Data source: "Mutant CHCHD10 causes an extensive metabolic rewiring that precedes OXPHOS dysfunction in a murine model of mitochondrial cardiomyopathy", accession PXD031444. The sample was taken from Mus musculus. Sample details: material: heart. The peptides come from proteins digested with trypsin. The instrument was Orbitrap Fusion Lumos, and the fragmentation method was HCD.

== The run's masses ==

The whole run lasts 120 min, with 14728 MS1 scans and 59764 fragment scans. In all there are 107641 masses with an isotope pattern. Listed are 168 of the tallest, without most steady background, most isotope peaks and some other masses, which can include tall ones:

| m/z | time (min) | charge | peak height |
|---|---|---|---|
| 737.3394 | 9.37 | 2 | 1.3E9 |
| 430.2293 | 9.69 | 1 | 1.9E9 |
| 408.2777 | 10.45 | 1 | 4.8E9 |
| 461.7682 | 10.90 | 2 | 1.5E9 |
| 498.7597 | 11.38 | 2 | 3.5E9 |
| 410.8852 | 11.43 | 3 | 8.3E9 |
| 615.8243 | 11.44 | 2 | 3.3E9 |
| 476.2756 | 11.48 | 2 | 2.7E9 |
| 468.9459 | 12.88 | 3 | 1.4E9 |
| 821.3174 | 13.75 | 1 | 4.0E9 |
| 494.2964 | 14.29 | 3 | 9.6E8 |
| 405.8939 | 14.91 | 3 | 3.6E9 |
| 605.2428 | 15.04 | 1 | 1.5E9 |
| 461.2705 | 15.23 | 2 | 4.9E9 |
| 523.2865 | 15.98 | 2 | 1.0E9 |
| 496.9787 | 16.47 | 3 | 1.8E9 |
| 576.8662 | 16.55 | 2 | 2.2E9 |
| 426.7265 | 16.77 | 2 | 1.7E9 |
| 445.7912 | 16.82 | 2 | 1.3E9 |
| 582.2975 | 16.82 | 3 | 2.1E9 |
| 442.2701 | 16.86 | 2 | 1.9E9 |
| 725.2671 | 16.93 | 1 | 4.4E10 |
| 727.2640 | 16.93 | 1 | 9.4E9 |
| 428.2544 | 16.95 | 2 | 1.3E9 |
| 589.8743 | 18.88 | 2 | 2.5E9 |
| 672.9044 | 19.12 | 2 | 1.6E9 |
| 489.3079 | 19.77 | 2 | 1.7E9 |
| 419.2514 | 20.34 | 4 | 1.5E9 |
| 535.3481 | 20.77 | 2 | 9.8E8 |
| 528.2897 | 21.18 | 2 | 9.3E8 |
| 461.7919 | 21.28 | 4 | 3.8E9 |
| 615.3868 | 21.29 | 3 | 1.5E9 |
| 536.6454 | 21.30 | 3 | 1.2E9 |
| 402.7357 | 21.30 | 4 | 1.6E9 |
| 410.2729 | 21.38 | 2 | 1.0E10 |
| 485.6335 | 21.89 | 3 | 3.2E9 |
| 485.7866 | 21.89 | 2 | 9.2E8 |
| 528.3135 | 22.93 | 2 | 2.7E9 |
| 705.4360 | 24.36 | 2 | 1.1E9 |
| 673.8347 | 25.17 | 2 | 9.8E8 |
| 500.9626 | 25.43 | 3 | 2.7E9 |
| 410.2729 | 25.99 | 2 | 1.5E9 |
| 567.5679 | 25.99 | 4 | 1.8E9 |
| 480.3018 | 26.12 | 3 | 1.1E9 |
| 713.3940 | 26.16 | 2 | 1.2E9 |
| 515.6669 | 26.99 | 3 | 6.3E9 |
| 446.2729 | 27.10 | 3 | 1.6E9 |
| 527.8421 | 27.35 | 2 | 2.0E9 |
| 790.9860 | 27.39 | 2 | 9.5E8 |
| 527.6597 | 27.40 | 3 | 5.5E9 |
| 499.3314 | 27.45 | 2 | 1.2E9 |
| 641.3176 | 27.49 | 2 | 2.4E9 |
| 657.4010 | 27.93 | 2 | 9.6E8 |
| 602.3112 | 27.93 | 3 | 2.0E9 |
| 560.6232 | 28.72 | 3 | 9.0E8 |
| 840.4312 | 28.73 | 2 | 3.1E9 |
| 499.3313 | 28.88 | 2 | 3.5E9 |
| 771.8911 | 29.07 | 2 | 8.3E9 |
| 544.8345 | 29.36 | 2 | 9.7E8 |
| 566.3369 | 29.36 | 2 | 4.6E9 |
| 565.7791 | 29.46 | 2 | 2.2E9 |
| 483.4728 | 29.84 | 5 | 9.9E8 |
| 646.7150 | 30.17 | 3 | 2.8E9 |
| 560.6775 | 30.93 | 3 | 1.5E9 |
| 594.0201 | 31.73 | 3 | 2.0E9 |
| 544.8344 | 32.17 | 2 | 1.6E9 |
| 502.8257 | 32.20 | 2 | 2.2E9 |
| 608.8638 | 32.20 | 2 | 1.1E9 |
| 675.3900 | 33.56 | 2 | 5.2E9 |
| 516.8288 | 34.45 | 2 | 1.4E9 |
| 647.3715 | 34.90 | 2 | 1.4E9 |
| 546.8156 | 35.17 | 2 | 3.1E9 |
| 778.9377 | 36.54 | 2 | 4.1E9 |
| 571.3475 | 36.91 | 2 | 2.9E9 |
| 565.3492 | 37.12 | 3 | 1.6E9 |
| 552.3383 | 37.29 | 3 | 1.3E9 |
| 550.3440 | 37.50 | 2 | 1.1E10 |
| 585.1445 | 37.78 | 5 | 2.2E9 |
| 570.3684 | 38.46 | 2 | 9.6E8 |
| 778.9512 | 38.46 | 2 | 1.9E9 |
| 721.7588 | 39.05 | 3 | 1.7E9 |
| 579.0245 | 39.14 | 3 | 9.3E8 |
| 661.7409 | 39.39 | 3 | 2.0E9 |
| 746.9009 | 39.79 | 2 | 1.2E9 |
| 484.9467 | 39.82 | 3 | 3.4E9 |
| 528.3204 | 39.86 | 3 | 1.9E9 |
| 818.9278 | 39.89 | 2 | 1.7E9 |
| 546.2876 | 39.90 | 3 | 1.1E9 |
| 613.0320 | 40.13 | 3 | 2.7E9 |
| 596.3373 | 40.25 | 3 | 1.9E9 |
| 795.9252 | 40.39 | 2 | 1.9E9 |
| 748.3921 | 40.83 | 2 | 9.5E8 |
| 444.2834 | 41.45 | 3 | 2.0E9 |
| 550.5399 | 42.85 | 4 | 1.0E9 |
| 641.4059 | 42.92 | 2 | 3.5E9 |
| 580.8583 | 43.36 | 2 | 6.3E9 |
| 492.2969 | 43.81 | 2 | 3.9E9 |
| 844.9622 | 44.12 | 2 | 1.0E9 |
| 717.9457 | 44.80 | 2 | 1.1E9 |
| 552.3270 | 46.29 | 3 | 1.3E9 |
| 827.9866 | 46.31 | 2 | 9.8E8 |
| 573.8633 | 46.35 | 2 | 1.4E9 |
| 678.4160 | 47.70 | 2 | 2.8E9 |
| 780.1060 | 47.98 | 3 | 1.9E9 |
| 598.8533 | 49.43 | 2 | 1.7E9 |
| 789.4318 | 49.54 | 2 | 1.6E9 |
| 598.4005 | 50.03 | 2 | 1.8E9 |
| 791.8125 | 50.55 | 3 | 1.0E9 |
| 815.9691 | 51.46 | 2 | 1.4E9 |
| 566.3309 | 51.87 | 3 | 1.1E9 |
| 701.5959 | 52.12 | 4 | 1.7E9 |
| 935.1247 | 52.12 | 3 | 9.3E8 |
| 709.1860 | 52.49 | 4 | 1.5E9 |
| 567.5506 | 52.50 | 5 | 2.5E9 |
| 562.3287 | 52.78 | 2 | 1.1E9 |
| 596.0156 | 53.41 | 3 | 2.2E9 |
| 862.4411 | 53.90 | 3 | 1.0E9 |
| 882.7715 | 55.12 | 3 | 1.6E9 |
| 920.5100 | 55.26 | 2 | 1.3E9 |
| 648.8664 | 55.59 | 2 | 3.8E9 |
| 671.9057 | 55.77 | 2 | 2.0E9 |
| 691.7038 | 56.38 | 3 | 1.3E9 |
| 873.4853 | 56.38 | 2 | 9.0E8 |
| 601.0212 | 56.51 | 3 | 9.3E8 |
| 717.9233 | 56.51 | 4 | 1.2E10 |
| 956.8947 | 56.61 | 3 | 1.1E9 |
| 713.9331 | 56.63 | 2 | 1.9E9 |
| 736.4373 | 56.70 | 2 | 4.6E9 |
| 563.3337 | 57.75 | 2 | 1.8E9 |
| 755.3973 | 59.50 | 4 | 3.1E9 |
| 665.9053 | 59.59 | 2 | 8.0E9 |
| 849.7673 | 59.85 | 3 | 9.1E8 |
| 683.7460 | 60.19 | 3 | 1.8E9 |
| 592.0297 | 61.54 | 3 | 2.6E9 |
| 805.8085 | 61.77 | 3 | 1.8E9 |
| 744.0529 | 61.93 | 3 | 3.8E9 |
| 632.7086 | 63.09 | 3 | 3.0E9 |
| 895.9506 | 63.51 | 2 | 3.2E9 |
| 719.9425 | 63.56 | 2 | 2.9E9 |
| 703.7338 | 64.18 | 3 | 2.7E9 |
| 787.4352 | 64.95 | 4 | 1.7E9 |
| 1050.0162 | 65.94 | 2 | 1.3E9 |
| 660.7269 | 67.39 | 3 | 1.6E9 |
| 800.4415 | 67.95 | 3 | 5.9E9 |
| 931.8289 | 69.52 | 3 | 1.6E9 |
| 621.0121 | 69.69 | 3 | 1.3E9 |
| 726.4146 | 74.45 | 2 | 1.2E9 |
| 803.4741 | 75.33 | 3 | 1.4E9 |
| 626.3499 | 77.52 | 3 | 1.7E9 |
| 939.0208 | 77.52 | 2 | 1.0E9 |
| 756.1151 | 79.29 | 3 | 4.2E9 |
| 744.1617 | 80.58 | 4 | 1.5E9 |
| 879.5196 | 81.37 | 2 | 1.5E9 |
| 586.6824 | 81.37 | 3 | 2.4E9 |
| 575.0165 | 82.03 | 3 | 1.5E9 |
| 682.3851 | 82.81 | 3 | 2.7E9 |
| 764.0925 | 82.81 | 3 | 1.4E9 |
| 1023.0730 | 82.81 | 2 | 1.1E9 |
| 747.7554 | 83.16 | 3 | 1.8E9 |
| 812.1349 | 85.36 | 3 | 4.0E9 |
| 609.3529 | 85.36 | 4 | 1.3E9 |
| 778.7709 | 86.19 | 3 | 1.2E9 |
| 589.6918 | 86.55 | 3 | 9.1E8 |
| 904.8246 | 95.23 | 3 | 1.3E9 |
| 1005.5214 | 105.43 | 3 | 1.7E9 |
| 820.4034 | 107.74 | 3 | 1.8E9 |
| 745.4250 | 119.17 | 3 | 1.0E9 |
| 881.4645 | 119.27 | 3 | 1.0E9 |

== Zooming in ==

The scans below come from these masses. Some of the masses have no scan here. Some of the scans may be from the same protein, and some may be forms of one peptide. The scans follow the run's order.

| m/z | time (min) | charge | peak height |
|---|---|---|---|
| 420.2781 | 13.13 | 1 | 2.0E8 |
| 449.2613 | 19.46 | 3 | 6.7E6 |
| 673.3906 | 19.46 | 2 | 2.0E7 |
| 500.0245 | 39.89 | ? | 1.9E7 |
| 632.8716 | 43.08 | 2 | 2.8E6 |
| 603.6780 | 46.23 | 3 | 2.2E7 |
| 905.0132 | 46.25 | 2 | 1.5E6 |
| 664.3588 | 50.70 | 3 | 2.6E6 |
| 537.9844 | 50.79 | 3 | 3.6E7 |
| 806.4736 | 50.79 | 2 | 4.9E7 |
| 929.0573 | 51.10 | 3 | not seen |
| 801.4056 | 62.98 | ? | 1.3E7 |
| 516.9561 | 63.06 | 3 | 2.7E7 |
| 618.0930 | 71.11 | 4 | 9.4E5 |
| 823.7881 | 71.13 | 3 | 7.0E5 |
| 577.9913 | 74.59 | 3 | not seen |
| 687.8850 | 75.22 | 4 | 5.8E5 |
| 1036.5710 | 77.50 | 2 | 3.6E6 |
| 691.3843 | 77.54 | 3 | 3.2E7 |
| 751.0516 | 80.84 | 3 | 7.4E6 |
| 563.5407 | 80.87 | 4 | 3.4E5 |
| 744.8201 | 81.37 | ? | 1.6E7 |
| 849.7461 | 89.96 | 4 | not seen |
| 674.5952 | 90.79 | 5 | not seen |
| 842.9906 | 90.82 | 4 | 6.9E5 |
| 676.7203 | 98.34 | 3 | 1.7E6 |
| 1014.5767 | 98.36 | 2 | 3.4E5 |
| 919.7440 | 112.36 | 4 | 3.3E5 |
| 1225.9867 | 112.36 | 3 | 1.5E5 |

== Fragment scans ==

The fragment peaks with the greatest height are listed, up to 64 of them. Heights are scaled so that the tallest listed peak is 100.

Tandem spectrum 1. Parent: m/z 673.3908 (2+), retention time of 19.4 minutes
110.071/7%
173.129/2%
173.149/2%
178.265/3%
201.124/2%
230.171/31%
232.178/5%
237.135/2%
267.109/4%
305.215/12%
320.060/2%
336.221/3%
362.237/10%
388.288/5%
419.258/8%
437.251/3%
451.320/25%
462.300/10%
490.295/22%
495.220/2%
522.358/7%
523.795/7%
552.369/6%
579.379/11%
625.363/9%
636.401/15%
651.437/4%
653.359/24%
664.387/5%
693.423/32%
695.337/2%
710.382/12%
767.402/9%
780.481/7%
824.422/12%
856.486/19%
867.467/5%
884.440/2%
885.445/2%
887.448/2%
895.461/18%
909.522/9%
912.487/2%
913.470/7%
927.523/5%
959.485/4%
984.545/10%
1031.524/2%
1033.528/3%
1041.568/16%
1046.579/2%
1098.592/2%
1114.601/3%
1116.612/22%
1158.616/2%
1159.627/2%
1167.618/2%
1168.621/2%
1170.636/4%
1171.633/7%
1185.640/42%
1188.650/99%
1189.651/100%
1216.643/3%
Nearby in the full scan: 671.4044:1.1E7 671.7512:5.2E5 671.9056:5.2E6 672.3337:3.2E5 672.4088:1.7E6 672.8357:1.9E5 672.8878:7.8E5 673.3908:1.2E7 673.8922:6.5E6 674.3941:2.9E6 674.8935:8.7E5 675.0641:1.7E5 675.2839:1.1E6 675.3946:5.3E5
Matched peaks: 693.423 = y5; 451.320 = y1; 653.359 = b4; 490.295 = b3; 856.486 = y6; 895.461 = b8; 636.401 = y4; 824.422 = b7; 710.382 = b5; 305.215 = intact tag; 579.379 = y3; 362.237 = b1; 984.545 = y8; 462.300 = a3; 767.402 = b6; 625.363 = a4; 419.258 = b2; 522.358 = y2; 867.467 = a8; 664.387 = precursor-H2O 2+; 927.523 = y7
Assignment: [TMTpro]-GGAYGGGAK[TMTpro]
Confidence in the match: secure
Not ruled out: none in contention
From: Presequence protease, mitochondrial (Pitrm1, Q8K411)

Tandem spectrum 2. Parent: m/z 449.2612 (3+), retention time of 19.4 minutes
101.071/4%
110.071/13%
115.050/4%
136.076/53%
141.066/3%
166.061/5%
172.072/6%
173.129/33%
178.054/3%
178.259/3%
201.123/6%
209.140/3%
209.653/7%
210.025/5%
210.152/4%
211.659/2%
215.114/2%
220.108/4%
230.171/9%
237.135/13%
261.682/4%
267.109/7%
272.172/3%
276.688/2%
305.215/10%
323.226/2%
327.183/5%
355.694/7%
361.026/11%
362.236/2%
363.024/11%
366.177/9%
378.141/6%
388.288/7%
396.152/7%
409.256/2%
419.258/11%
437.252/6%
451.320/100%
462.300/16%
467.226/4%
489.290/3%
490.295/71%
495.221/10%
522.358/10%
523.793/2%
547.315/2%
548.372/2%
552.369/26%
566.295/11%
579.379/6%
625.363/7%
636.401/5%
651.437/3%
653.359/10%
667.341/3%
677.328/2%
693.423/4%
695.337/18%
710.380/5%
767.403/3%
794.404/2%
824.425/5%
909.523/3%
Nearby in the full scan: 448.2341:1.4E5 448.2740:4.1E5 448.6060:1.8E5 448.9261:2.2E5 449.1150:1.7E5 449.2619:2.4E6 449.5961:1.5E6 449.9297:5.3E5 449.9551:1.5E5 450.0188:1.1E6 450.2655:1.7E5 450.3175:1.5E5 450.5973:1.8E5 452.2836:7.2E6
Same neutral mass as scan 1, at another charge and at about the same time. Shared peaks include that scan's b5, b6, b7, y1, y2, y3, y4 and y5.
Matched peaks: 451.320 = y1; 490.295 = b3; 136.076 = Imm-Y; 462.300 = a3; 419.258 = b2; 305.215 = intact tag; 522.358 = y2; 653.359 = b4; 625.363 = a4; 579.379 = y3; 172.072 = int GGG; 824.425 = b7; 636.401 = y4; 710.380 = b5; 693.423 = y5; 115.050 = int GG; 261.682 = y2 2+; 767.403 = b6; 362.236 = b1
Assignment: [TMTpro]-GGAYGGGAK[TMTpro]
Confidence in the match: secure
Not ruled out: none in contention
From: Presequence protease, mitochondrial (Pitrm1, Q8K411)

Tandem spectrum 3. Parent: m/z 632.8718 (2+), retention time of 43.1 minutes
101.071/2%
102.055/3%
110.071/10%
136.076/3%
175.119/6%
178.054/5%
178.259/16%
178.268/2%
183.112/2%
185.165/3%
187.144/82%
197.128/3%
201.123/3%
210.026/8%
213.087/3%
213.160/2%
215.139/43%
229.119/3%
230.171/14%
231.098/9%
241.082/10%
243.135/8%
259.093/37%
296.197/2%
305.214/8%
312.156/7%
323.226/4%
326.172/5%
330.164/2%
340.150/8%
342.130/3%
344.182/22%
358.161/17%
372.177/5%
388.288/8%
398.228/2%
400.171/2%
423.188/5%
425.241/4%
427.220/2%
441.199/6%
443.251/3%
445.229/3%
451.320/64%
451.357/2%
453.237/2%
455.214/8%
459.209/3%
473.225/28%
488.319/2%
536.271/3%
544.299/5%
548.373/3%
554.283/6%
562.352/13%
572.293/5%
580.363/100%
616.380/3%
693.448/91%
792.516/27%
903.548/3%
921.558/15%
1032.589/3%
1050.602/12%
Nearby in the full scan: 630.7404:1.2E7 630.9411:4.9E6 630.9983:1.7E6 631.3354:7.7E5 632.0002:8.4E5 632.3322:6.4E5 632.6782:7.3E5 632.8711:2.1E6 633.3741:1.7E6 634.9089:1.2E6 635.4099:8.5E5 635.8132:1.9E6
Matched peaks: 580.363 = y2; 693.448 = y3; 187.144 = a2; 451.320 = y1; 215.139 = b2; 259.093 = int EE; 473.225 = b4; 792.516 = y4; 344.182 = b3; 358.161 = int EEV; 921.558 = y5; 562.352 = y2-H2O; 1050.602 = y6; 241.082 = int EE-H2O; 231.098 = int EE-CO; 243.135 = int IE; 340.150 = int EEV-H2O; 455.214 = b4-H2O; 305.214 = intact tag; 554.283 = b5-H2O; 572.293 = b5; 326.172 = b3-H2O; 372.177 = int IEE; 544.299 = a5; 197.128 = b2-H2O; 102.055 = Imm-E; 229.119 = int EV; 445.229 = a4; 185.165 = int VI-CO; 201.123 = int EV-CO; 1032.589 = y6-H2O; 903.548 = y5-H2O; 213.160 = int VI
Assignment: TIEEVIEK[TMTpro]
Confidence in the match: probable
Not ruled out: TLEEVLEK[TMTpro], outside chance
From: Presequence protease, mitochondrial (Pitrm1, Q8K411) (or a close relative)

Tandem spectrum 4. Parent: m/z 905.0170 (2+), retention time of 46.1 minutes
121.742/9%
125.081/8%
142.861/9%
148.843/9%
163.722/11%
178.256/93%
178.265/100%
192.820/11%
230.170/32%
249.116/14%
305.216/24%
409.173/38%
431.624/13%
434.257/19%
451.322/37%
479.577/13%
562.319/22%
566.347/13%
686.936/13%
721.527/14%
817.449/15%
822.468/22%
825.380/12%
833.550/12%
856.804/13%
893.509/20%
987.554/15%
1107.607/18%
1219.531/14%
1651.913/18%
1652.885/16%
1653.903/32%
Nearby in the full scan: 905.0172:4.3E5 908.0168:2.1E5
Matched peaks: 451.322 = y1; 305.216 = intact tag; 562.319 = b2; 822.468 = b4; 893.509 = b5; 434.257 = b1; 817.449 = y4; 987.554 = y6; 566.347 = y2
Assignment: [TMTpro]-EQLFAVNHDK[TMTpro]
Confidence in the match: secure
Not ruled out: none in contention
From: Presequence protease, mitochondrial (Pitrm1, Q8K411)

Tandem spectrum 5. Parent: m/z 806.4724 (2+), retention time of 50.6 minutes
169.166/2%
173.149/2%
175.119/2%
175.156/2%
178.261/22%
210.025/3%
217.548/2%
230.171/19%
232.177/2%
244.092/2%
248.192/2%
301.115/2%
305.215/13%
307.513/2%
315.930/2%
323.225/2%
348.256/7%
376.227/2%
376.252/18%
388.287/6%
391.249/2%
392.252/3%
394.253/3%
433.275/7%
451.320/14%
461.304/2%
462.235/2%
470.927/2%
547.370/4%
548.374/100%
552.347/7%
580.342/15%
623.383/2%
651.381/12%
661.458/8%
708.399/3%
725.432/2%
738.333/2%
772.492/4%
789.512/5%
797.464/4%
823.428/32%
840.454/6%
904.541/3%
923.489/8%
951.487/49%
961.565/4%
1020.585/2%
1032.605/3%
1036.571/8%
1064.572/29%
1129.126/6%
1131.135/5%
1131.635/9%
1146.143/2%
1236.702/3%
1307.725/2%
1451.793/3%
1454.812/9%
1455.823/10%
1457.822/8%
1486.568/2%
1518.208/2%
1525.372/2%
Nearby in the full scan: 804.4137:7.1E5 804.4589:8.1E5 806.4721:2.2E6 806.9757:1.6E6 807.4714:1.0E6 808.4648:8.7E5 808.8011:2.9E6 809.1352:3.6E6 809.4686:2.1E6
Matched peaks: 548.374 = y2; 951.487 = b7; 823.428 = b6; 1064.572 = b8; 376.252 = b1; 580.342 = b3; 451.320 = y1; 305.215 = intact tag; 651.381 = b4; 1036.571 = a8; 661.458 = y3; 923.489 = a7; 552.347 = a3; 348.256 = a1; 433.275 = b2; 789.512 = y4; 961.565 = y6; 772.492 = y4-NH3; 797.464 = precursor-H2O 2+; 708.399 = b5; 1236.702 = y9; 904.541 = y5; 1032.605 = y7; 244.092 = int DQ; 623.383 = a4; 301.115 = int GDQ
Assignment: [TMTpro]-AGFAGDQIPK[TMTpro]
Confidence in the match: secure
Not ruled out: none in contention
From: Alpha-centractin (Actr1a, P61164) (or a close relative)

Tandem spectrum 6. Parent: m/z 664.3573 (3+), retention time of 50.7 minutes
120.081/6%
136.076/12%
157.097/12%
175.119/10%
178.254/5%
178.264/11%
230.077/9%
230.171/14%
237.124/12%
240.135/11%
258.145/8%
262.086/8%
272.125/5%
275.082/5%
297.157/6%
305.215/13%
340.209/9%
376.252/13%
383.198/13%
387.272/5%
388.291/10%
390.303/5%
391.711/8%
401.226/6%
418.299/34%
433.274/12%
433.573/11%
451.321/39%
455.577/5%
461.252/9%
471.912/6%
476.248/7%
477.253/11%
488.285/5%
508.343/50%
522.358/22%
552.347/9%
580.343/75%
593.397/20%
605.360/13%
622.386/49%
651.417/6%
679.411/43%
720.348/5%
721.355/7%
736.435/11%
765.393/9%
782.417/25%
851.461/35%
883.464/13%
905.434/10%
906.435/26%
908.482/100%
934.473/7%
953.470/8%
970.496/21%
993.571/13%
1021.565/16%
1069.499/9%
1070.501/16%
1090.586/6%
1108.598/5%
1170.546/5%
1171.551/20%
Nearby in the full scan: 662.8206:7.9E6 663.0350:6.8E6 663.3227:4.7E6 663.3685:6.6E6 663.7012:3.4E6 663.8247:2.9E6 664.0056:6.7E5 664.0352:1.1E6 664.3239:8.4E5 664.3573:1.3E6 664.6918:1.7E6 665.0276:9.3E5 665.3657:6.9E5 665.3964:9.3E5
Matched peaks: 908.482 = b7; 580.343 = b3; 508.343 = y2; 622.386 = y3; 679.411 = b4; 451.321 = y1; 851.461 = b6; 782.417 = y4; 970.496 = y6; 1021.565 = b8; 383.198 = y4-NH3 2+; 305.215 = intact tag; 993.571 = a8; 376.252 = b1; 883.464 = y5; 605.360 = y3-NH3; 433.274 = b2; 157.097 = int VG; 736.435 = b5; 240.135 = int GIS-H2O; 552.347 = a3; 765.393 = y4-NH3; 230.077 = int GDG; 953.470 = y6-NH3; 391.711 = y4 2+; 258.145 = int GIS; 262.086 = int TC[Carbamidomethyl]; 120.081 = Imm-F; 1090.586 = b9-H2O; 651.417 = a4; 1108.598 = b9; 275.082 = int C[Carbamidomethyl]N; 272.125 = int VGD
Assignment: [TMTpro]-AGFVGDGISTC[Carbamidomethyl]NGK[TMTpro]
Confidence in the match: secure
Not ruled out: none in contention
From: Stabilin-1 (Stab1, Q8R4Y4)

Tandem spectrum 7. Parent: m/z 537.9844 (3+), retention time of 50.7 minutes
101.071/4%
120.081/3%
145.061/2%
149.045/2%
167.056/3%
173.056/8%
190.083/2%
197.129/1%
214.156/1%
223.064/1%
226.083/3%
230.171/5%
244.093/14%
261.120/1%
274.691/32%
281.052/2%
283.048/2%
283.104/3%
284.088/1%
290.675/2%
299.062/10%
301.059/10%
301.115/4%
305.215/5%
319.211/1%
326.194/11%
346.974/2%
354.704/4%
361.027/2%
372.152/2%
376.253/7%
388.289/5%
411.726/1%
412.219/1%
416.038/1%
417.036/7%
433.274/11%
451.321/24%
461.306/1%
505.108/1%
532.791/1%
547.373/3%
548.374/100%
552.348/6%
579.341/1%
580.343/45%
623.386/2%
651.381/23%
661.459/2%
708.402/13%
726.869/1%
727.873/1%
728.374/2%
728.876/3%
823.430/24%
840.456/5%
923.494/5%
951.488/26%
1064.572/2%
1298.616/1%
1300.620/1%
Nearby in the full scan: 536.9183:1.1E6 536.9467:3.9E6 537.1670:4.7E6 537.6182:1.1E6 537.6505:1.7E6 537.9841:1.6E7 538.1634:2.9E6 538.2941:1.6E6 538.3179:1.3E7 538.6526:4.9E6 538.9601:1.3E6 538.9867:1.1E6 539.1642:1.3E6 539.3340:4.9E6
The same neutral mass as scan 5, in a different charge state and at about the same time. Recurring here: that scan's b4, b5, b6, b7, b8, y1, y2 and y3.
Matched peaks: 548.374 = y2; 580.343 = b3; 274.691 = y2 2+; 951.488 = b7; 451.321 = y1; 823.430 = b6; 651.381 = b4; 244.093 = int DQ; 708.402 = b5; 433.274 = b2; 173.056 = int GD; 376.253 = b1; 552.348 = a3; 305.215 = intact tag; 923.494 = a7; 101.071 = Imm-Q; 301.115 = int GDQ; 120.081 = Imm-F; 372.152 = int AGDQ; 145.061 = int GD-CO; 623.386 = a4; 1064.572 = b8; 661.459 = y3
Assignment: [TMTpro]-AGFAGDQIPK[TMTpro]
Confidence in the match: secure
Not ruled out: none in contention
From: Alpha-centractin (Actr1a, P61164) (or a close relative)

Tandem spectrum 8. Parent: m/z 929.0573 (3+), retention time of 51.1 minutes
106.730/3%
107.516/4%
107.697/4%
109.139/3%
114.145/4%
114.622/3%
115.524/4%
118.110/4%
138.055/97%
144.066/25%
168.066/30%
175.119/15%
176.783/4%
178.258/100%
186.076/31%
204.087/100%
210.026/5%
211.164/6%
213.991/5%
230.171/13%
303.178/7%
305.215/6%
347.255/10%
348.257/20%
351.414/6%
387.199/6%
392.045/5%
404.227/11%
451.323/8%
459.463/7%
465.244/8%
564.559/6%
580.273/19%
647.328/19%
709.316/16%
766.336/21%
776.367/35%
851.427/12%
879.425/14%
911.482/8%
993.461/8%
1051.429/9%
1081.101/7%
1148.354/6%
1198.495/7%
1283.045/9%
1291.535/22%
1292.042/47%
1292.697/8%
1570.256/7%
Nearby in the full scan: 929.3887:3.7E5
Matched peaks: 204.087 = HexNAc; 138.055 = HexNAc fragment; 1292.042 = Y0 2+ isotope; 776.367 = y7; 186.076 = HexNAc-H2O; 168.066 = HexNAc-2H2O; 144.066 = HexNAc fragment; 1291.535 = Y0 2+; 766.336 = b4; 580.273 = b2; 647.328 = y6; 709.316 = b3; 175.119 = y1; 879.425 = b5; 851.427 = a5; 404.227 = y4; 1051.429 = y9; 465.244 = b1; 993.461 = b7; 1198.495 = y10; 303.178 = y3; 387.199 = y4-NH3; 305.215 = intact tag
Assignment: [TMTpro]-C[Carbamidomethyl]DEGLGGSGSC[Carbamidomethyl]FC[Carbamidomethyl]DEGWTGAR + O-linked sugar of composition HexNAc1 (+203.079 Da) (site open)
Confidence in the match: probable
Not ruled out: none in contention
From: Stabilin-1 (Stab1, Q8R4Y4)

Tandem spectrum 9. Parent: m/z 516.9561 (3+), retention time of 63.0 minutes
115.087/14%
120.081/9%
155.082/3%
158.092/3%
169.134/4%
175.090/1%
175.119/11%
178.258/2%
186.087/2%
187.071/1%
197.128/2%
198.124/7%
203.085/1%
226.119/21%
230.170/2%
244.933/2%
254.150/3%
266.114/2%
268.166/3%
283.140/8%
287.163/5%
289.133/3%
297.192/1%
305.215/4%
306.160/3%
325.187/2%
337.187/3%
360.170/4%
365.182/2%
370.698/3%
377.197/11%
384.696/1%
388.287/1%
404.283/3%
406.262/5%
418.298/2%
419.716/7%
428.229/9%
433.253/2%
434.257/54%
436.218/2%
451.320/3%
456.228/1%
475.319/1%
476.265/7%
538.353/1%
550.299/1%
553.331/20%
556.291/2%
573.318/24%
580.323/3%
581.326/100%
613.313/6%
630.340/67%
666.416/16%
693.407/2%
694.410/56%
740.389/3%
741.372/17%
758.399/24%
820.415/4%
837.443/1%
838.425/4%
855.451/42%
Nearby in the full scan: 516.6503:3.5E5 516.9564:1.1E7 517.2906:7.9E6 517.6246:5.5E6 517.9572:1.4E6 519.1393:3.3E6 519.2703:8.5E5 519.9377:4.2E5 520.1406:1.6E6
Matched peaks: 581.326 = b2; 630.340 = y6; 694.410 = b3; 434.257 = b1; 855.451 = y8; 758.399 = y7; 573.318 = y5; 226.119 = int PQ; 553.331 = a2; 741.372 = y7-NH3; 666.416 = a3; 175.119 = y1; 377.197 = y3; 428.229 = y8 2+; 120.081 = Imm-F; 283.140 = int PQG; 419.716 = y8-NH3 2+; 476.265 = y4; 198.124 = int PQ-CO; 613.313 = y6-NH3; 406.262 = a1; 287.163 = y5 2+; 169.134 = int PV-CO; 838.425 = y8-NH3; 305.215 = intact tag; 360.170 = y3-NH3; 155.082 = int GP; 289.133 = y2-NH3; 306.160 = y2; 268.166 = int PVA; 254.150 = int GPV; 158.092 = y1-NH3; 325.187 = int GPVA; 197.128 = int PV; 186.087 = int QG; 556.291 = y5-NH3; 203.085 = int AM; 175.090 = int AM-CO; 550.299 = int PQGPVA
Assignment: [TMTpro]-EFLPQGPVAMR
Confidence in the match: secure
Not ruled out: none in contention
From: Methylglutaconyl-CoA hydratase, mitochondrial (Auh, Q9JLZ3)

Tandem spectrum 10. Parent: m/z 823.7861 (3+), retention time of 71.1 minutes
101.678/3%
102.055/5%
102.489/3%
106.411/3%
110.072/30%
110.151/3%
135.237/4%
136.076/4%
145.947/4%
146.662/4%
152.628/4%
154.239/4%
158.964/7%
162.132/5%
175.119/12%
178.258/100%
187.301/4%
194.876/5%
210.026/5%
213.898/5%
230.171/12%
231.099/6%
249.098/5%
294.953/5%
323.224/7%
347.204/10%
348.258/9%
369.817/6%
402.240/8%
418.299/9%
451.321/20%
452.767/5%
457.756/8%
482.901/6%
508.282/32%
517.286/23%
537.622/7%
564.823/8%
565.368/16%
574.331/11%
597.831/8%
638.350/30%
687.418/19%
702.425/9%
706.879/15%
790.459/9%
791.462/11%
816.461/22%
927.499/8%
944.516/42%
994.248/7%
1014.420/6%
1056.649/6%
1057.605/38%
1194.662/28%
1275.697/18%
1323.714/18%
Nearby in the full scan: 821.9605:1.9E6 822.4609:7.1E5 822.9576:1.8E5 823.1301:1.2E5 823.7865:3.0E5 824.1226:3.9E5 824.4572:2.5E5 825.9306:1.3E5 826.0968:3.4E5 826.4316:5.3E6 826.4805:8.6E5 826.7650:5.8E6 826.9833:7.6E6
Matched peaks: 944.516 = y8; 1057.605 = y9; 508.282 = b6-H2O 2+; 638.350 = b8 2+; 110.072 = Imm-H; 1194.662 = y10; 517.286 = b6 2+; 816.461 = y7; 687.418 = y6; 1275.697 = b8; 1323.714 = y11; 565.368 = b2; 706.879 = b9 2+; 175.119 = y1; 574.331 = y5; 347.204 = y3; 418.299 = b1; 702.425 = b3; 927.499 = y8-NH3; 457.756 = b5-H2O 2+; 402.240 = b4 2+; 564.823 = b7-H2O 2+; 597.831 = y10 2+; 231.099 = int TE; 102.055 = Imm-E
Assignment: [TMTpro]-LFHTETLEHLQEINIATR
Confidence in the match: secure
Not ruled out: none in contention
From: Rho guanine nucleotide exchange factor 10-like protein (Arhgef10l, A2AWP8)

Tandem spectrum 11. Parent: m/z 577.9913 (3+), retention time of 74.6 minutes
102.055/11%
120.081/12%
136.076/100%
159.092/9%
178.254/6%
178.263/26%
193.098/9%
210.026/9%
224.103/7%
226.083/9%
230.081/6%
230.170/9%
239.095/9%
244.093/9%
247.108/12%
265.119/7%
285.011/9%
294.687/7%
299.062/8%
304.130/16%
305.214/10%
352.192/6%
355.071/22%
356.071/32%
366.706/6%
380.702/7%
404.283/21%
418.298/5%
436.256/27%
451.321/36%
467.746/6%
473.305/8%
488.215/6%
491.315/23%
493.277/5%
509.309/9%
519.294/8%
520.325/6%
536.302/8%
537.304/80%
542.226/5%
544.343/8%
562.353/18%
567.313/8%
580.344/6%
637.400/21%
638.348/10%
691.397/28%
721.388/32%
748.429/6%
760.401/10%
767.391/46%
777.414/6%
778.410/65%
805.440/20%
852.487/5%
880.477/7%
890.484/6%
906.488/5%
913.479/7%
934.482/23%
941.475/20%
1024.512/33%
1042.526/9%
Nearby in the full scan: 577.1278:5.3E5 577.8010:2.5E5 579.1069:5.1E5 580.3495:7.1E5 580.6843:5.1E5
Matched peaks: 767.391 = b4; 451.321 = y1; 637.400 = y2; 120.081 = Imm-F; 102.055 = Imm-E; 305.214 = intact tag; 638.348 = b3; 159.092 = Imm-W; 567.313 = b2; 880.477 = b5; 748.429 = y3-NH3; 852.487 = y4
Assignment: [TMTpro]-FDAEISQWK[TMTpro]
Confidence in the match: secure
Not ruled out: none in contention
From: E3 SUMO-protein ligase RanBP2 (Ranbp2, Q9ERU9)

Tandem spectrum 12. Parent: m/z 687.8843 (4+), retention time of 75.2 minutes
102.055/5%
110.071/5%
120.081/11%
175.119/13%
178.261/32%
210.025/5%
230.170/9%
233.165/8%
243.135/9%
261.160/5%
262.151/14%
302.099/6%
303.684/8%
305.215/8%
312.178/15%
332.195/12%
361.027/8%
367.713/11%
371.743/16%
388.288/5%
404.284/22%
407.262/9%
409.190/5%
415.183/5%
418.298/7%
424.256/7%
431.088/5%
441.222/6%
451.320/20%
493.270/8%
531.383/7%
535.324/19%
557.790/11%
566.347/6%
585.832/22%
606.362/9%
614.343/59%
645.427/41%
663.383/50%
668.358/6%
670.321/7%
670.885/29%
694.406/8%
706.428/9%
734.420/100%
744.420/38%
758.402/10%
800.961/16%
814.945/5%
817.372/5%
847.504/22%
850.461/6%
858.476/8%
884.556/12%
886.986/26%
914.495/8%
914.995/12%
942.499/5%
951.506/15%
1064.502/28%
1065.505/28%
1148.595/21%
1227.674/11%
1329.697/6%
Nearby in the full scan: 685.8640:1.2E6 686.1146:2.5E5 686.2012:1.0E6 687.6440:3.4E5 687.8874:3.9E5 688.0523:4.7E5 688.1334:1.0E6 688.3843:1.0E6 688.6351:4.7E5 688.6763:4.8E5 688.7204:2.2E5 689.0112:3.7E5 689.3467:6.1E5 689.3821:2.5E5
Matched peaks: 734.420 = b5; 614.343 = y8 2+; 663.383 = b4; 744.420 = y10 2+; 670.885 = y9 2+; 886.986 = y13 2+; 585.832 = y7 2+; 847.504 = b6; 404.284 = b1; 1148.595 = b9; 535.324 = b2; 800.961 = y11 2+; 312.178 = y2; 951.506 = y14 2+; 175.119 = y1; 120.081 = Imm-F; 1227.674 = y8; 706.428 = a5; 606.362 = b3; 243.135 = int LE; 858.476 = y12 2+; 305.215 = intact tag; 233.165 = int IF-CO; 441.222 = y3; 302.099 = int EGD; 415.183 = int LEGD; 102.055 = Imm-E; 110.071 = Imm-H; 261.160 = int IF; 942.499 = y14-H2O 2+
Assignment: [TMTpro]-VMAGALEGDIFIGPK[TMTpro]AEEHR
Confidence in the match: favoured
Not ruled out: [TMTpro]-VMAGALEGDLFIGPK[TMTpro]AEEHR, outside chance
From: Alpha-centractin (Actr1a, P61164) (or a close relative)

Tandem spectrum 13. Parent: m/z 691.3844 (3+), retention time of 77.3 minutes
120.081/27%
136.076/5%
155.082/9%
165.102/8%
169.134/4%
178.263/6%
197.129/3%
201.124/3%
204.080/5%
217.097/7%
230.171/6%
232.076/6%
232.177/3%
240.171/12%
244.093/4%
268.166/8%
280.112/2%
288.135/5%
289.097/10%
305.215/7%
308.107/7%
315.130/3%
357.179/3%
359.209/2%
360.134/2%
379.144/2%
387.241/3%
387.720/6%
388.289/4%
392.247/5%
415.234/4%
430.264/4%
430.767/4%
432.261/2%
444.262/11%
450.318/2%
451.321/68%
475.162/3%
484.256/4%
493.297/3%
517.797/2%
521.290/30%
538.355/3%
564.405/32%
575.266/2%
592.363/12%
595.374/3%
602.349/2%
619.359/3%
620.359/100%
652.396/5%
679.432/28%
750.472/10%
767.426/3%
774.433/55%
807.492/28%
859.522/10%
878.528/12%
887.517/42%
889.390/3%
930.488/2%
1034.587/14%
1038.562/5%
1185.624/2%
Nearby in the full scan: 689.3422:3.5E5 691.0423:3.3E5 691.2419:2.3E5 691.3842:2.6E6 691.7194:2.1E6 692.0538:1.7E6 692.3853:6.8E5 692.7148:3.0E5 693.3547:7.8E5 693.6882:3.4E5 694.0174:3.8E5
Matched peaks: 620.359 = b3; 451.321 = y1; 774.433 = b5; 887.517 = b6; 564.405 = y2; 521.290 = b2; 807.492 = y5; 679.432 = y3; 120.081 = Imm-F; 1034.587 = b7; 592.363 = a3; 878.528 = y6; 859.522 = a6; 289.097 = int C[Carbamidomethyl]AG; 750.472 = y4; 155.082 = int PG; 268.166 = int PGI; 308.107 = int FC[Carbamidomethyl]; 305.215 = intact tag; 232.076 = int C[Carbamidomethyl]A; 1038.562 = y7; 392.247 = b1; 204.080 = int C[Carbamidomethyl]A-CO; 169.134 = int VP-CO; 415.234 = int PGIF; 244.093 = int GAD; 430.767 = y6-H2O 2+; 767.426 = y12-H2O 2+; 197.129 = int VP; 315.130 = int AGAD; 357.179 = int GADL; 493.297 = a2; 602.349 = b3-H2O; 1185.624 = y8; 575.266 = int PGIFC[Carbamidomethyl]; 360.134 = int C[Carbamidomethyl]AGA; 379.144 = int FC[Carbamidomethyl]A; 280.112 = int FC[Carbamidomethyl]-CO
Assignment: [TMTpro]-SEVPGIFC[Carbamidomethyl]AGADLK[TMTpro]
Confidence in the match: secure
Not ruled out: none in contention
From: Methylglutaconyl-CoA hydratase, mitochondrial (Auh, Q9JLZ3)

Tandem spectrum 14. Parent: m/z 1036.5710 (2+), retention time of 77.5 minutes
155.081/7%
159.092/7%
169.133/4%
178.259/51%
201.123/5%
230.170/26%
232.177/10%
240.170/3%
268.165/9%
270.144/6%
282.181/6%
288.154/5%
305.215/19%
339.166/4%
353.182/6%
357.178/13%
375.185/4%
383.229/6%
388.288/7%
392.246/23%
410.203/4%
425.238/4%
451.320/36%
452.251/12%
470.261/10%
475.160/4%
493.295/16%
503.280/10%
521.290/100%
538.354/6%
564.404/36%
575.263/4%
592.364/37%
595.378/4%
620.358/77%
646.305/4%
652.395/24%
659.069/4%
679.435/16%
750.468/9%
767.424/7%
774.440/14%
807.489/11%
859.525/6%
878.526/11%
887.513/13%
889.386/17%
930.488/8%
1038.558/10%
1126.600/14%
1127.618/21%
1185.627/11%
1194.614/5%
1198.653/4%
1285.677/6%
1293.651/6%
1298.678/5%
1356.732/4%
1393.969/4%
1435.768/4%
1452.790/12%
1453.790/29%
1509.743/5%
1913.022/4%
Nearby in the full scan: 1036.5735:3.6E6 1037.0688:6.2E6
The same neutral mass as scan 13, at another charge and at about the same time. The peaks in common include that scan's y1, y2, y3, y4, y5, y6, y7 and y8.
Matched peaks: 521.290 = b2; 620.358 = b3; 592.364 = a3; 451.320 = y1; 564.404 = y2; 392.246 = b1; 305.215 = intact tag; 493.295 = a2; 679.435 = y3; 357.178 = int GADL; 887.513 = b6; 1452.790 = y11; 1185.627 = y8; 807.489 = y5; 878.526 = y6; 1038.558 = y7; 503.280 = b2-H2O; 268.165 = int PGI; 750.468 = y4; 767.424 = y12-H2O 2+; 155.081 = int PG; 859.525 = a6; 1194.614 = b8; 646.305 = int PGIFC[Carbamidomethyl]A; 1435.768 = y11-NH3; 575.263 = int PGIFC[Carbamidomethyl]
Assignment: [TMTpro]-SEVPGIFC[Carbamidomethyl]AGADLK[TMTpro]
Confidence in the match: secure
Not ruled out: none in contention
From: Methylglutaconyl-CoA hydratase, mitochondrial (Auh, Q9JLZ3)

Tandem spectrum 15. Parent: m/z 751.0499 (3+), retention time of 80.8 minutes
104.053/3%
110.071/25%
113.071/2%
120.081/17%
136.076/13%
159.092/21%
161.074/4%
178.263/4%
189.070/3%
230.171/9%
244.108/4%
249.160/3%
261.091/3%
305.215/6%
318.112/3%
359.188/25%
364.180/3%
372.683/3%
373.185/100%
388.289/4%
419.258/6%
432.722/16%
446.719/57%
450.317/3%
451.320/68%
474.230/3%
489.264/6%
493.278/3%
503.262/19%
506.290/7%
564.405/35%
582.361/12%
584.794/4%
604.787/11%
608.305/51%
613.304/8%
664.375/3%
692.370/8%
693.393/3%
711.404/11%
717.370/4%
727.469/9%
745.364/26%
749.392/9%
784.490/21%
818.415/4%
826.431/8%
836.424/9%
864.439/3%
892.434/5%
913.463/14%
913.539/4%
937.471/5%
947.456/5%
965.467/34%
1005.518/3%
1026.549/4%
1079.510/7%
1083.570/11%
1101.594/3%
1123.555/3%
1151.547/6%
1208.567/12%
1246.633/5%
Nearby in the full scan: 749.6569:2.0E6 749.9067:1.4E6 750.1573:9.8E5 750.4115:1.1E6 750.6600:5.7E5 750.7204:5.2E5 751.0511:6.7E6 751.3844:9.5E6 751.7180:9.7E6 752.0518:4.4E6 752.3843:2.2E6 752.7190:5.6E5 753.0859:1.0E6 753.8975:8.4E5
Matched peaks: 373.185 = b4 2+; 451.320 = y1; 446.719 = b5 2+; 608.305 = b3; 745.364 = b4; 110.071 = Imm-H; 503.262 = b6 2+; 120.081 = Imm-F; 913.463 = y5; 136.076 = Imm-Y; 582.361 = y2; 1083.570 = y7; 711.404 = y3; 826.431 = y4; 613.304 = b8 2+; 305.215 = intact tag; 892.434 = b5; 1246.633 = y8; 717.370 = a4; 584.794 = b7 2+; 1026.549 = y6; 493.278 = b2; 261.091 = int EM; 364.180 = b4-H2O 2+; 104.053 = Imm-M; 864.439 = a5; 693.393 = y3-H2O; 1005.518 = b6
Assignment: [TMTpro]-GMDHFLYGLSDEMK[TMTpro]
Confidence in the match: secure
Not ruled out: none in contention
From: Presequence protease, mitochondrial (Pitrm1, Q8K411)

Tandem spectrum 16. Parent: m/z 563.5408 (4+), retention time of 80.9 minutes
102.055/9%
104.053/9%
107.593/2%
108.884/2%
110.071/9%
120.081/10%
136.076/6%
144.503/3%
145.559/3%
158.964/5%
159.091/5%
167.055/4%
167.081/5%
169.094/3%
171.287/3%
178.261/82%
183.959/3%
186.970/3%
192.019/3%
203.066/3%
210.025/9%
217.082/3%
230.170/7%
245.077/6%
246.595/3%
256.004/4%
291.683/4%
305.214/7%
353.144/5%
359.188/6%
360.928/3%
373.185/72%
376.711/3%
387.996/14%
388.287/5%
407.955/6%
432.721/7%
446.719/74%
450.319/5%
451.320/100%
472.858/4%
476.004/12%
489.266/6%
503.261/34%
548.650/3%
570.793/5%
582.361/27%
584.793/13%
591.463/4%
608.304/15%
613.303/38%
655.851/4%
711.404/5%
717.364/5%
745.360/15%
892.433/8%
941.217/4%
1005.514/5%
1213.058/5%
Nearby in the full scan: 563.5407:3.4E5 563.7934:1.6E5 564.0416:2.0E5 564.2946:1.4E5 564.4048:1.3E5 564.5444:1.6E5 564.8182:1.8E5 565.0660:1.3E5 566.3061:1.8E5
Same neutral mass as scan 15, at another charge and at about the same time. The peaks in common include that scan's b5 2+, b6, b6 2+, b7 2+, b8 2+, y1, y2 and y3.
Matched peaks: 451.320 = y1; 446.719 = b5 2+; 373.185 = b4 2+; 613.303 = b8 2+; 503.261 = b6 2+; 582.361 = y2; 745.360 = b4; 608.304 = b3; 584.793 = b7 2+; 120.081 = Imm-F; 102.055 = Imm-E; 110.071 = Imm-H; 104.053 = Imm-M; 892.433 = b5; 305.214 = intact tag; 136.076 = Imm-Y; 245.077 = int DE; 1005.514 = b6; 717.364 = a4; 711.404 = y3; 291.683 = y2 2+; 217.082 = int DE-CO; 203.066 = int SD
Assignment: [TMTpro]-GMDHFLYGLSDEMK[TMTpro]
Confidence in the match: secure
Not ruled out: none in contention
From: Presequence protease, mitochondrial (Pitrm1, Q8K411)

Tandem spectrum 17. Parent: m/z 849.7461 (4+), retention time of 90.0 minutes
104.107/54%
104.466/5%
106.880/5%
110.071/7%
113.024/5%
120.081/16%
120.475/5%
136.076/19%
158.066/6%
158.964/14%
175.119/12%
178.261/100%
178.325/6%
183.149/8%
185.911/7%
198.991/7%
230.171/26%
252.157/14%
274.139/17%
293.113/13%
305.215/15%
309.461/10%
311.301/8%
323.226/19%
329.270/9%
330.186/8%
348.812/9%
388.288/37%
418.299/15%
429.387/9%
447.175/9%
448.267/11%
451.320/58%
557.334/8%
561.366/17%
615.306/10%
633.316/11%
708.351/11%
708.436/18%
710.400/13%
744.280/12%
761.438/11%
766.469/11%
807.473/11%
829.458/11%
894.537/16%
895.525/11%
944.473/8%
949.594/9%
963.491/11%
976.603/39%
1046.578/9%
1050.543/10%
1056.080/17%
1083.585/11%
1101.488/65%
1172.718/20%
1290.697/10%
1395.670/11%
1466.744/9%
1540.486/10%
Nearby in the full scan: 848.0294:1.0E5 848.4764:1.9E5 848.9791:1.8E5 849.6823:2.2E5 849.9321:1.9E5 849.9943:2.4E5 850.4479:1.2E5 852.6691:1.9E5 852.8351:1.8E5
Matched peaks: 451.320 = y1; 976.603 = y6; 1172.718 = y8; 1056.080 = b14 2+; 305.215 = intact tag; 418.299 = b1; 963.491 = b6; 761.438 = b4; 766.469 = y4; 1050.543 = b7
Assignment: [TMTpro]-ILDDSDSNTSVVQK[TMTpro]LPVPLESVK[TMTpro]
Confidence in the match: probable
Not ruled out: none in contention
From: E3 SUMO-protein ligase RanBP2 (Ranbp2, Q9ERU9)

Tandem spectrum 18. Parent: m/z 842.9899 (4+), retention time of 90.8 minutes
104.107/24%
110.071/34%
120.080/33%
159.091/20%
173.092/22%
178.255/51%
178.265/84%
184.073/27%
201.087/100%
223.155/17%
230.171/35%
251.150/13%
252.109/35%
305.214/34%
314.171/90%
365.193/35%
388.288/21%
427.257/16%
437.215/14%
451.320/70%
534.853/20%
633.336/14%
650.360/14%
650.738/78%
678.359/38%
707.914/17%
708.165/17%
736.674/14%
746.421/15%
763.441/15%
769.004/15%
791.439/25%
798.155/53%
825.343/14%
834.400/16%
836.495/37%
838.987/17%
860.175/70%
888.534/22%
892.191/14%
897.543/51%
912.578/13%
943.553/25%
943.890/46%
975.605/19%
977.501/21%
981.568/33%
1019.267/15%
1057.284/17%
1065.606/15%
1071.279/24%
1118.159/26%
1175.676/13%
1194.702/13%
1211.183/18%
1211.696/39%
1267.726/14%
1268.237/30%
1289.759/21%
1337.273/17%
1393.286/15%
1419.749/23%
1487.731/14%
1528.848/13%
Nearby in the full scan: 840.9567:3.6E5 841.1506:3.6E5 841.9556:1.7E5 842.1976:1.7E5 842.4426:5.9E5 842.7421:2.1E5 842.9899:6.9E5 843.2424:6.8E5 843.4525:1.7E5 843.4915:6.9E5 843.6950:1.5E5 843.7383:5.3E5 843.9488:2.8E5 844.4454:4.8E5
Matched peaks: 201.087 = b2; 314.171 = b3; 650.738 = y11 3+; 860.175 = y17 3+; 451.320 = y1; 798.155 = y15 3+; 943.890 = y19 3+ isotope; 678.359 = b6; 836.495 = y16 3+; 252.109 = int NH; 365.193 = int INH; 110.071 = Imm-H; 305.214 = intact tag; 981.568 = y20 3+; 791.439 = b7; 943.553 = y19 3+; 1419.749 = b13; 173.092 = a2; 1289.759 = y17 2+; 977.501 = b9; 534.853 = y4 2+; 975.605 = y11 2+; 223.155 = int HL-CO; 427.257 = b4; 769.004 = y8 2+; 1019.267 = y21 3+; 763.441 = a7; 650.360 = a6; 437.215 = int HLAD; 251.150 = int HL
Assignment: AEIINHLADLLTDQREEILLANK[TMTpro]K[TMTpro]
Confidence in the match: secure
Not ruled out: none in contention
From: Delta-1-pyrroline-5-carboxylate synthase (Aldh18a1, Q9Z110)

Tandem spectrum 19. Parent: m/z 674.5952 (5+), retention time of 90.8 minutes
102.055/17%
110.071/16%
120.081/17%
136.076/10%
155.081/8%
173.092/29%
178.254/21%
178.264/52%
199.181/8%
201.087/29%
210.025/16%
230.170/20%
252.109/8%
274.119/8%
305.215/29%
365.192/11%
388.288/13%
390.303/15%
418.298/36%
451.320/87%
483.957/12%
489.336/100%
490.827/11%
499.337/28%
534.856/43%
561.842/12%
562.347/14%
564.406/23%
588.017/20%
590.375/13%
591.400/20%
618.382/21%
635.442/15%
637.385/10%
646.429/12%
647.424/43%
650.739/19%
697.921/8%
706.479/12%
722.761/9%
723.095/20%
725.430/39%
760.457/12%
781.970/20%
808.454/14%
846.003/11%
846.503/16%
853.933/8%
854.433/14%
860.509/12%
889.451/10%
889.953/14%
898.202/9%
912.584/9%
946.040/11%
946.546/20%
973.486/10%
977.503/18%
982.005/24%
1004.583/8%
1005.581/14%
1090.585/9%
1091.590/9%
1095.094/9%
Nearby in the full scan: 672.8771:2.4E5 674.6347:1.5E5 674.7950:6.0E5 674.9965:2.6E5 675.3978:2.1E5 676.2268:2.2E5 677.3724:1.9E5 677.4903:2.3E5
The same neutral mass as scan 18, in a different charge state and at about the same time. Shared peaks include scan 18's b2, b9, y1, y4 2+ and y11 3+.
Matched peaks: 451.320 = y1; 534.856 = y4 2+; 201.087 = b2; 305.215 = intact tag; 173.092 = a2; 499.337 = y3 2+; 723.095 = y13 3+ isotope; 591.400 = y5 2+; 650.739 = y11 3+; 977.503 = b9; 102.055 = Imm-E; 110.071 = Imm-H; 760.457 = y14 3+; 490.827 = y3-NH3 2+; 365.192 = int INH; 722.761 = y13 3+; 1091.590 = b10 isotope; 1090.585 = b10
Assignment: AEIINHLADLLTDQREEILLANK[TMTpro]K[TMTpro]
Confidence in the match: probable
Not ruled out: none in contention
From: Delta-1-pyrroline-5-carboxylate synthase (Aldh18a1, Q9Z110)

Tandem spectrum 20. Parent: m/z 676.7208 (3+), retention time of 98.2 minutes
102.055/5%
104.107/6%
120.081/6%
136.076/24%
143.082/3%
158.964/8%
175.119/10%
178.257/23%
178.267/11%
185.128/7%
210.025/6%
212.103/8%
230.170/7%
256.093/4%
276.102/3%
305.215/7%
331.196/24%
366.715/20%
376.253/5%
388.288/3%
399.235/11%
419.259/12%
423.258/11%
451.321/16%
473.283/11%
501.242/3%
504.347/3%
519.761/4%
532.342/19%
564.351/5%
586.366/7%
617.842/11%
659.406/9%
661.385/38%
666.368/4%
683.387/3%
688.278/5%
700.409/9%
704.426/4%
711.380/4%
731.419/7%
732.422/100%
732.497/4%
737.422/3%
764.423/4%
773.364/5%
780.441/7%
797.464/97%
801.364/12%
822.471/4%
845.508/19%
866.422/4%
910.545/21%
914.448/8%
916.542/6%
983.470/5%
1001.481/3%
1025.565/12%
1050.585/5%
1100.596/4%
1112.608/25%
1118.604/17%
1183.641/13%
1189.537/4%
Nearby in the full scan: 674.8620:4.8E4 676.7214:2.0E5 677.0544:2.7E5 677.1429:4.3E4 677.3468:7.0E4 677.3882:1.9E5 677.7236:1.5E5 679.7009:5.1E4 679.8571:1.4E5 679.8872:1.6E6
Matched peaks: 732.422 = b4; 797.464 = y7; 661.385 = b3; 1112.608 = y10; 910.545 = y8; 532.342 = b2; 845.508 = b5; 1118.604 = b8; 1183.641 = y11; 419.259 = b1; 1025.565 = y9; 399.235 = y7 2+; 473.283 = y4; 175.119 = y1; 700.409 = y6; 212.103 = int PN; 305.215 = intact tag; 586.366 = y5; 780.441 = y7-NH3; 185.128 = int AL; 916.542 = b6; 102.055 = Imm-E; 704.426 = a4; 1100.596 = b8-H2O; 504.347 = a2; 683.387 = y6-NH3
Assignment: [TMTpro]-NIEALASDLPNLGQLR
Confidence in the match: secure
Not ruled out: none in contention
From: Stabilin-1 (Stab1, Q8R4Y4)

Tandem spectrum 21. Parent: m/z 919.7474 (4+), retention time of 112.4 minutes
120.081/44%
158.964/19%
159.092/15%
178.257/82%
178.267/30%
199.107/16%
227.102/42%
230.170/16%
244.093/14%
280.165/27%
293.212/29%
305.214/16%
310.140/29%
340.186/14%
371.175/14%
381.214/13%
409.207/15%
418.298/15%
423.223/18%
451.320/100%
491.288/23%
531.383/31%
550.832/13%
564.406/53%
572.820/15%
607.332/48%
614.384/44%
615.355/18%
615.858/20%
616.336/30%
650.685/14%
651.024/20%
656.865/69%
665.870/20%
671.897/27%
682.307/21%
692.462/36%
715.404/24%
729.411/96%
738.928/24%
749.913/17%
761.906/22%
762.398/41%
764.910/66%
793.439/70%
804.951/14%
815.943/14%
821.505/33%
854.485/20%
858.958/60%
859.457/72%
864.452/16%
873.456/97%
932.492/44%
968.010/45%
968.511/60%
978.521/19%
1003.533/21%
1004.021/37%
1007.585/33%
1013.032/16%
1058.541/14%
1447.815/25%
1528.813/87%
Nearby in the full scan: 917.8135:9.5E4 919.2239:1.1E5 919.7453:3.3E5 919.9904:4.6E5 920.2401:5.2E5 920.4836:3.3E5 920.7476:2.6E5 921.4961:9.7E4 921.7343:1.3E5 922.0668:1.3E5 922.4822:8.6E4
Matched peaks: 451.320 = y1; 873.456 = b14 2+; 656.865 = b9-H2O 2+; 564.406 = y2; 607.332 = b8-H2O 2+; 692.462 = y3; 821.505 = y4; 1007.585 = y5; 531.383 = b2; 616.336 = b8 2+; 1447.815 = y9; 715.404 = b10 2+; 491.288 = b6 2+; 665.870 = b9 2+; 978.521 = b16 2+; 749.913 = b11-H2O 2+; 305.214 = intact tag; 864.452 = b14-H2O 2+; 572.820 = b7 2+; 418.298 = b1; 159.092 = Imm-W; 371.175 = int PLC[Carbamidomethyl]; 340.186 = int IPE; 815.943 = b13 2+; 1058.541 = b17 2+
Assignment: [TMTpro]-LLPDHTYSVVSGGDPLC[Carbamidomethyl]IPELTWEQLK[TMTpro]
Confidence in the match: secure
Not ruled out: none in contention
From: Presequence protease, mitochondrial (Pitrm1, Q8K411)

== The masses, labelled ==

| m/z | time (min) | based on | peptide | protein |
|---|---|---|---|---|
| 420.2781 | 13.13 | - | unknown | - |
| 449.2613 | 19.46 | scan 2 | [TMTpro]-GGAYGGGAK[TMTpro] | Pitrm1 |
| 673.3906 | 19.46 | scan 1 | [TMTpro]-GGAYGGGAK[TMTpro] | Pitrm1 |
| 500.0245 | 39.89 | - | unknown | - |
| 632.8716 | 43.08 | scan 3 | TIEEVIEK[TMTpro] | Pitrm1 (or a close relative) |
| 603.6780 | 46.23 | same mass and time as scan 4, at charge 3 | [TMTpro]-EQLFAVNHDK[TMTpro] | Pitrm1 |
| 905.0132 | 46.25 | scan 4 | [TMTpro]-EQLFAVNHDK[TMTpro] | Pitrm1 |
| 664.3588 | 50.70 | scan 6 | [TMTpro]-AGFVGDGISTC[Carbamidomethyl]NGK[TMTpro] | Stab1 |
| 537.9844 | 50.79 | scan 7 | [TMTpro]-AGFAGDQIPK[TMTpro] | Actr1a (or a close relative) |
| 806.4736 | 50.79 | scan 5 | [TMTpro]-AGFAGDQIPK[TMTpro] | Actr1a (or a close relative) |
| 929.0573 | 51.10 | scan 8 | [TMTpro]-C[Carbamidomethyl]DEGLGGSGSC[Carbamidomethyl]FC[Carbamidomethyl]DEGWTGAR, carrying O-linked sugar of composition HexNAc1 (+203.079 Da) at an undetermined site | Stab1 |
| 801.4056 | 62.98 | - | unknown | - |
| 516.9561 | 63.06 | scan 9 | [TMTpro]-EFLPQGPVAMR | Auh |
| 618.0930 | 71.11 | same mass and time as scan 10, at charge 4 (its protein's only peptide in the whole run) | [TMTpro]-LFHTETLEHLQEINIATR | Arhgef10l (rests on one peptide) |
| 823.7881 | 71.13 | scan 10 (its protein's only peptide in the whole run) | [TMTpro]-LFHTETLEHLQEINIATR | Arhgef10l (rests on one peptide) |
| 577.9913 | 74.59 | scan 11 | [TMTpro]-FDAEISQWK[TMTpro] | Ranbp2 |
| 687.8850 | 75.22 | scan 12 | [TMTpro]-VMAGALEGDIFIGPK[TMTpro]AEEHR (I or L uncertain) | Actr1a (or a close relative) |
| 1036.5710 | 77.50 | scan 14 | [TMTpro]-SEVPGIFC[Carbamidomethyl]AGADLK[TMTpro] | Auh |
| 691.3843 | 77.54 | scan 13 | [TMTpro]-SEVPGIFC[Carbamidomethyl]AGADLK[TMTpro] | Auh |
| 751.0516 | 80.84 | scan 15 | [TMTpro]-GMDHFLYGLSDEMK[TMTpro] | Pitrm1 |
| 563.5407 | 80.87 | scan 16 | [TMTpro]-GMDHFLYGLSDEMK[TMTpro] | Pitrm1 |
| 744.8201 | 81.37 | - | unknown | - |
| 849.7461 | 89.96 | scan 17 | [TMTpro]-ILDDSDSNTSVVQK[TMTpro]LPVPLESVK[TMTpro] | Ranbp2 |
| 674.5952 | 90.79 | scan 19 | AEIINHLADLLTDQREEILLANK[TMTpro]K[TMTpro] | Aldh18a1 |
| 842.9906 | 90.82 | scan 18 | AEIINHLADLLTDQREEILLANK[TMTpro]K[TMTpro] | Aldh18a1 |
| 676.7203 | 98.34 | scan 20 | [TMTpro]-NIEALASDLPNLGQLR | Stab1 |
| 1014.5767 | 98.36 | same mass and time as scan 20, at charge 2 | [TMTpro]-NIEALASDLPNLGQLR | Stab1 |
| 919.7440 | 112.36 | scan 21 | [TMTpro]-LLPDHTYSVVSGGDPLC[Carbamidomethyl]IPELTWEQLK[TMTpro] | Pitrm1 |
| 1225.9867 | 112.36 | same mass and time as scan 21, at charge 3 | [TMTpro]-LLPDHTYSVVSGGDPLC[Carbamidomethyl]IPELTWEQLK[TMTpro] | Pitrm1 |

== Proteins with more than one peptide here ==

- Scans 1, 2, 3, 4, 15, 16 and 21: 5 peptides of Presequence protease, mitochondrial (Pitrm1, Q8K411). These scans cover residues 225-251, 411-418, 902-910, 972-985 and 990-999 of its 1036 residues. 1 of the peptides could also come from a close relative.
- Scans 5, 7 and 12: 2 peptides of Alpha-centractin (Actr1a, P61164). These scans cover residues 23-32 and 47-66 of its 376 residues. Each could also come from a close relative.
- Scans 6, 8 and 20: 3 peptides of Stabilin-1 (Stab1, Q8R4Y4). These scans cover residues 1803-1818, 2029-2049 and 2311-2324 of its 2571 residues.
- Scans 9, 13 and 14: 2 peptides of Methylglutaconyl-CoA hydratase, mitochondrial (Auh, Q9JLZ3). These scans cover residues 106-119 and 252-262 of its 314 residues.
- Scans 11 and 17: 2 peptides of E3 SUMO-protein ligase RanBP2 (Ranbp2, Q9ERU9). These scans cover residues 721-743 and 1882-1890 of its 3053 residues.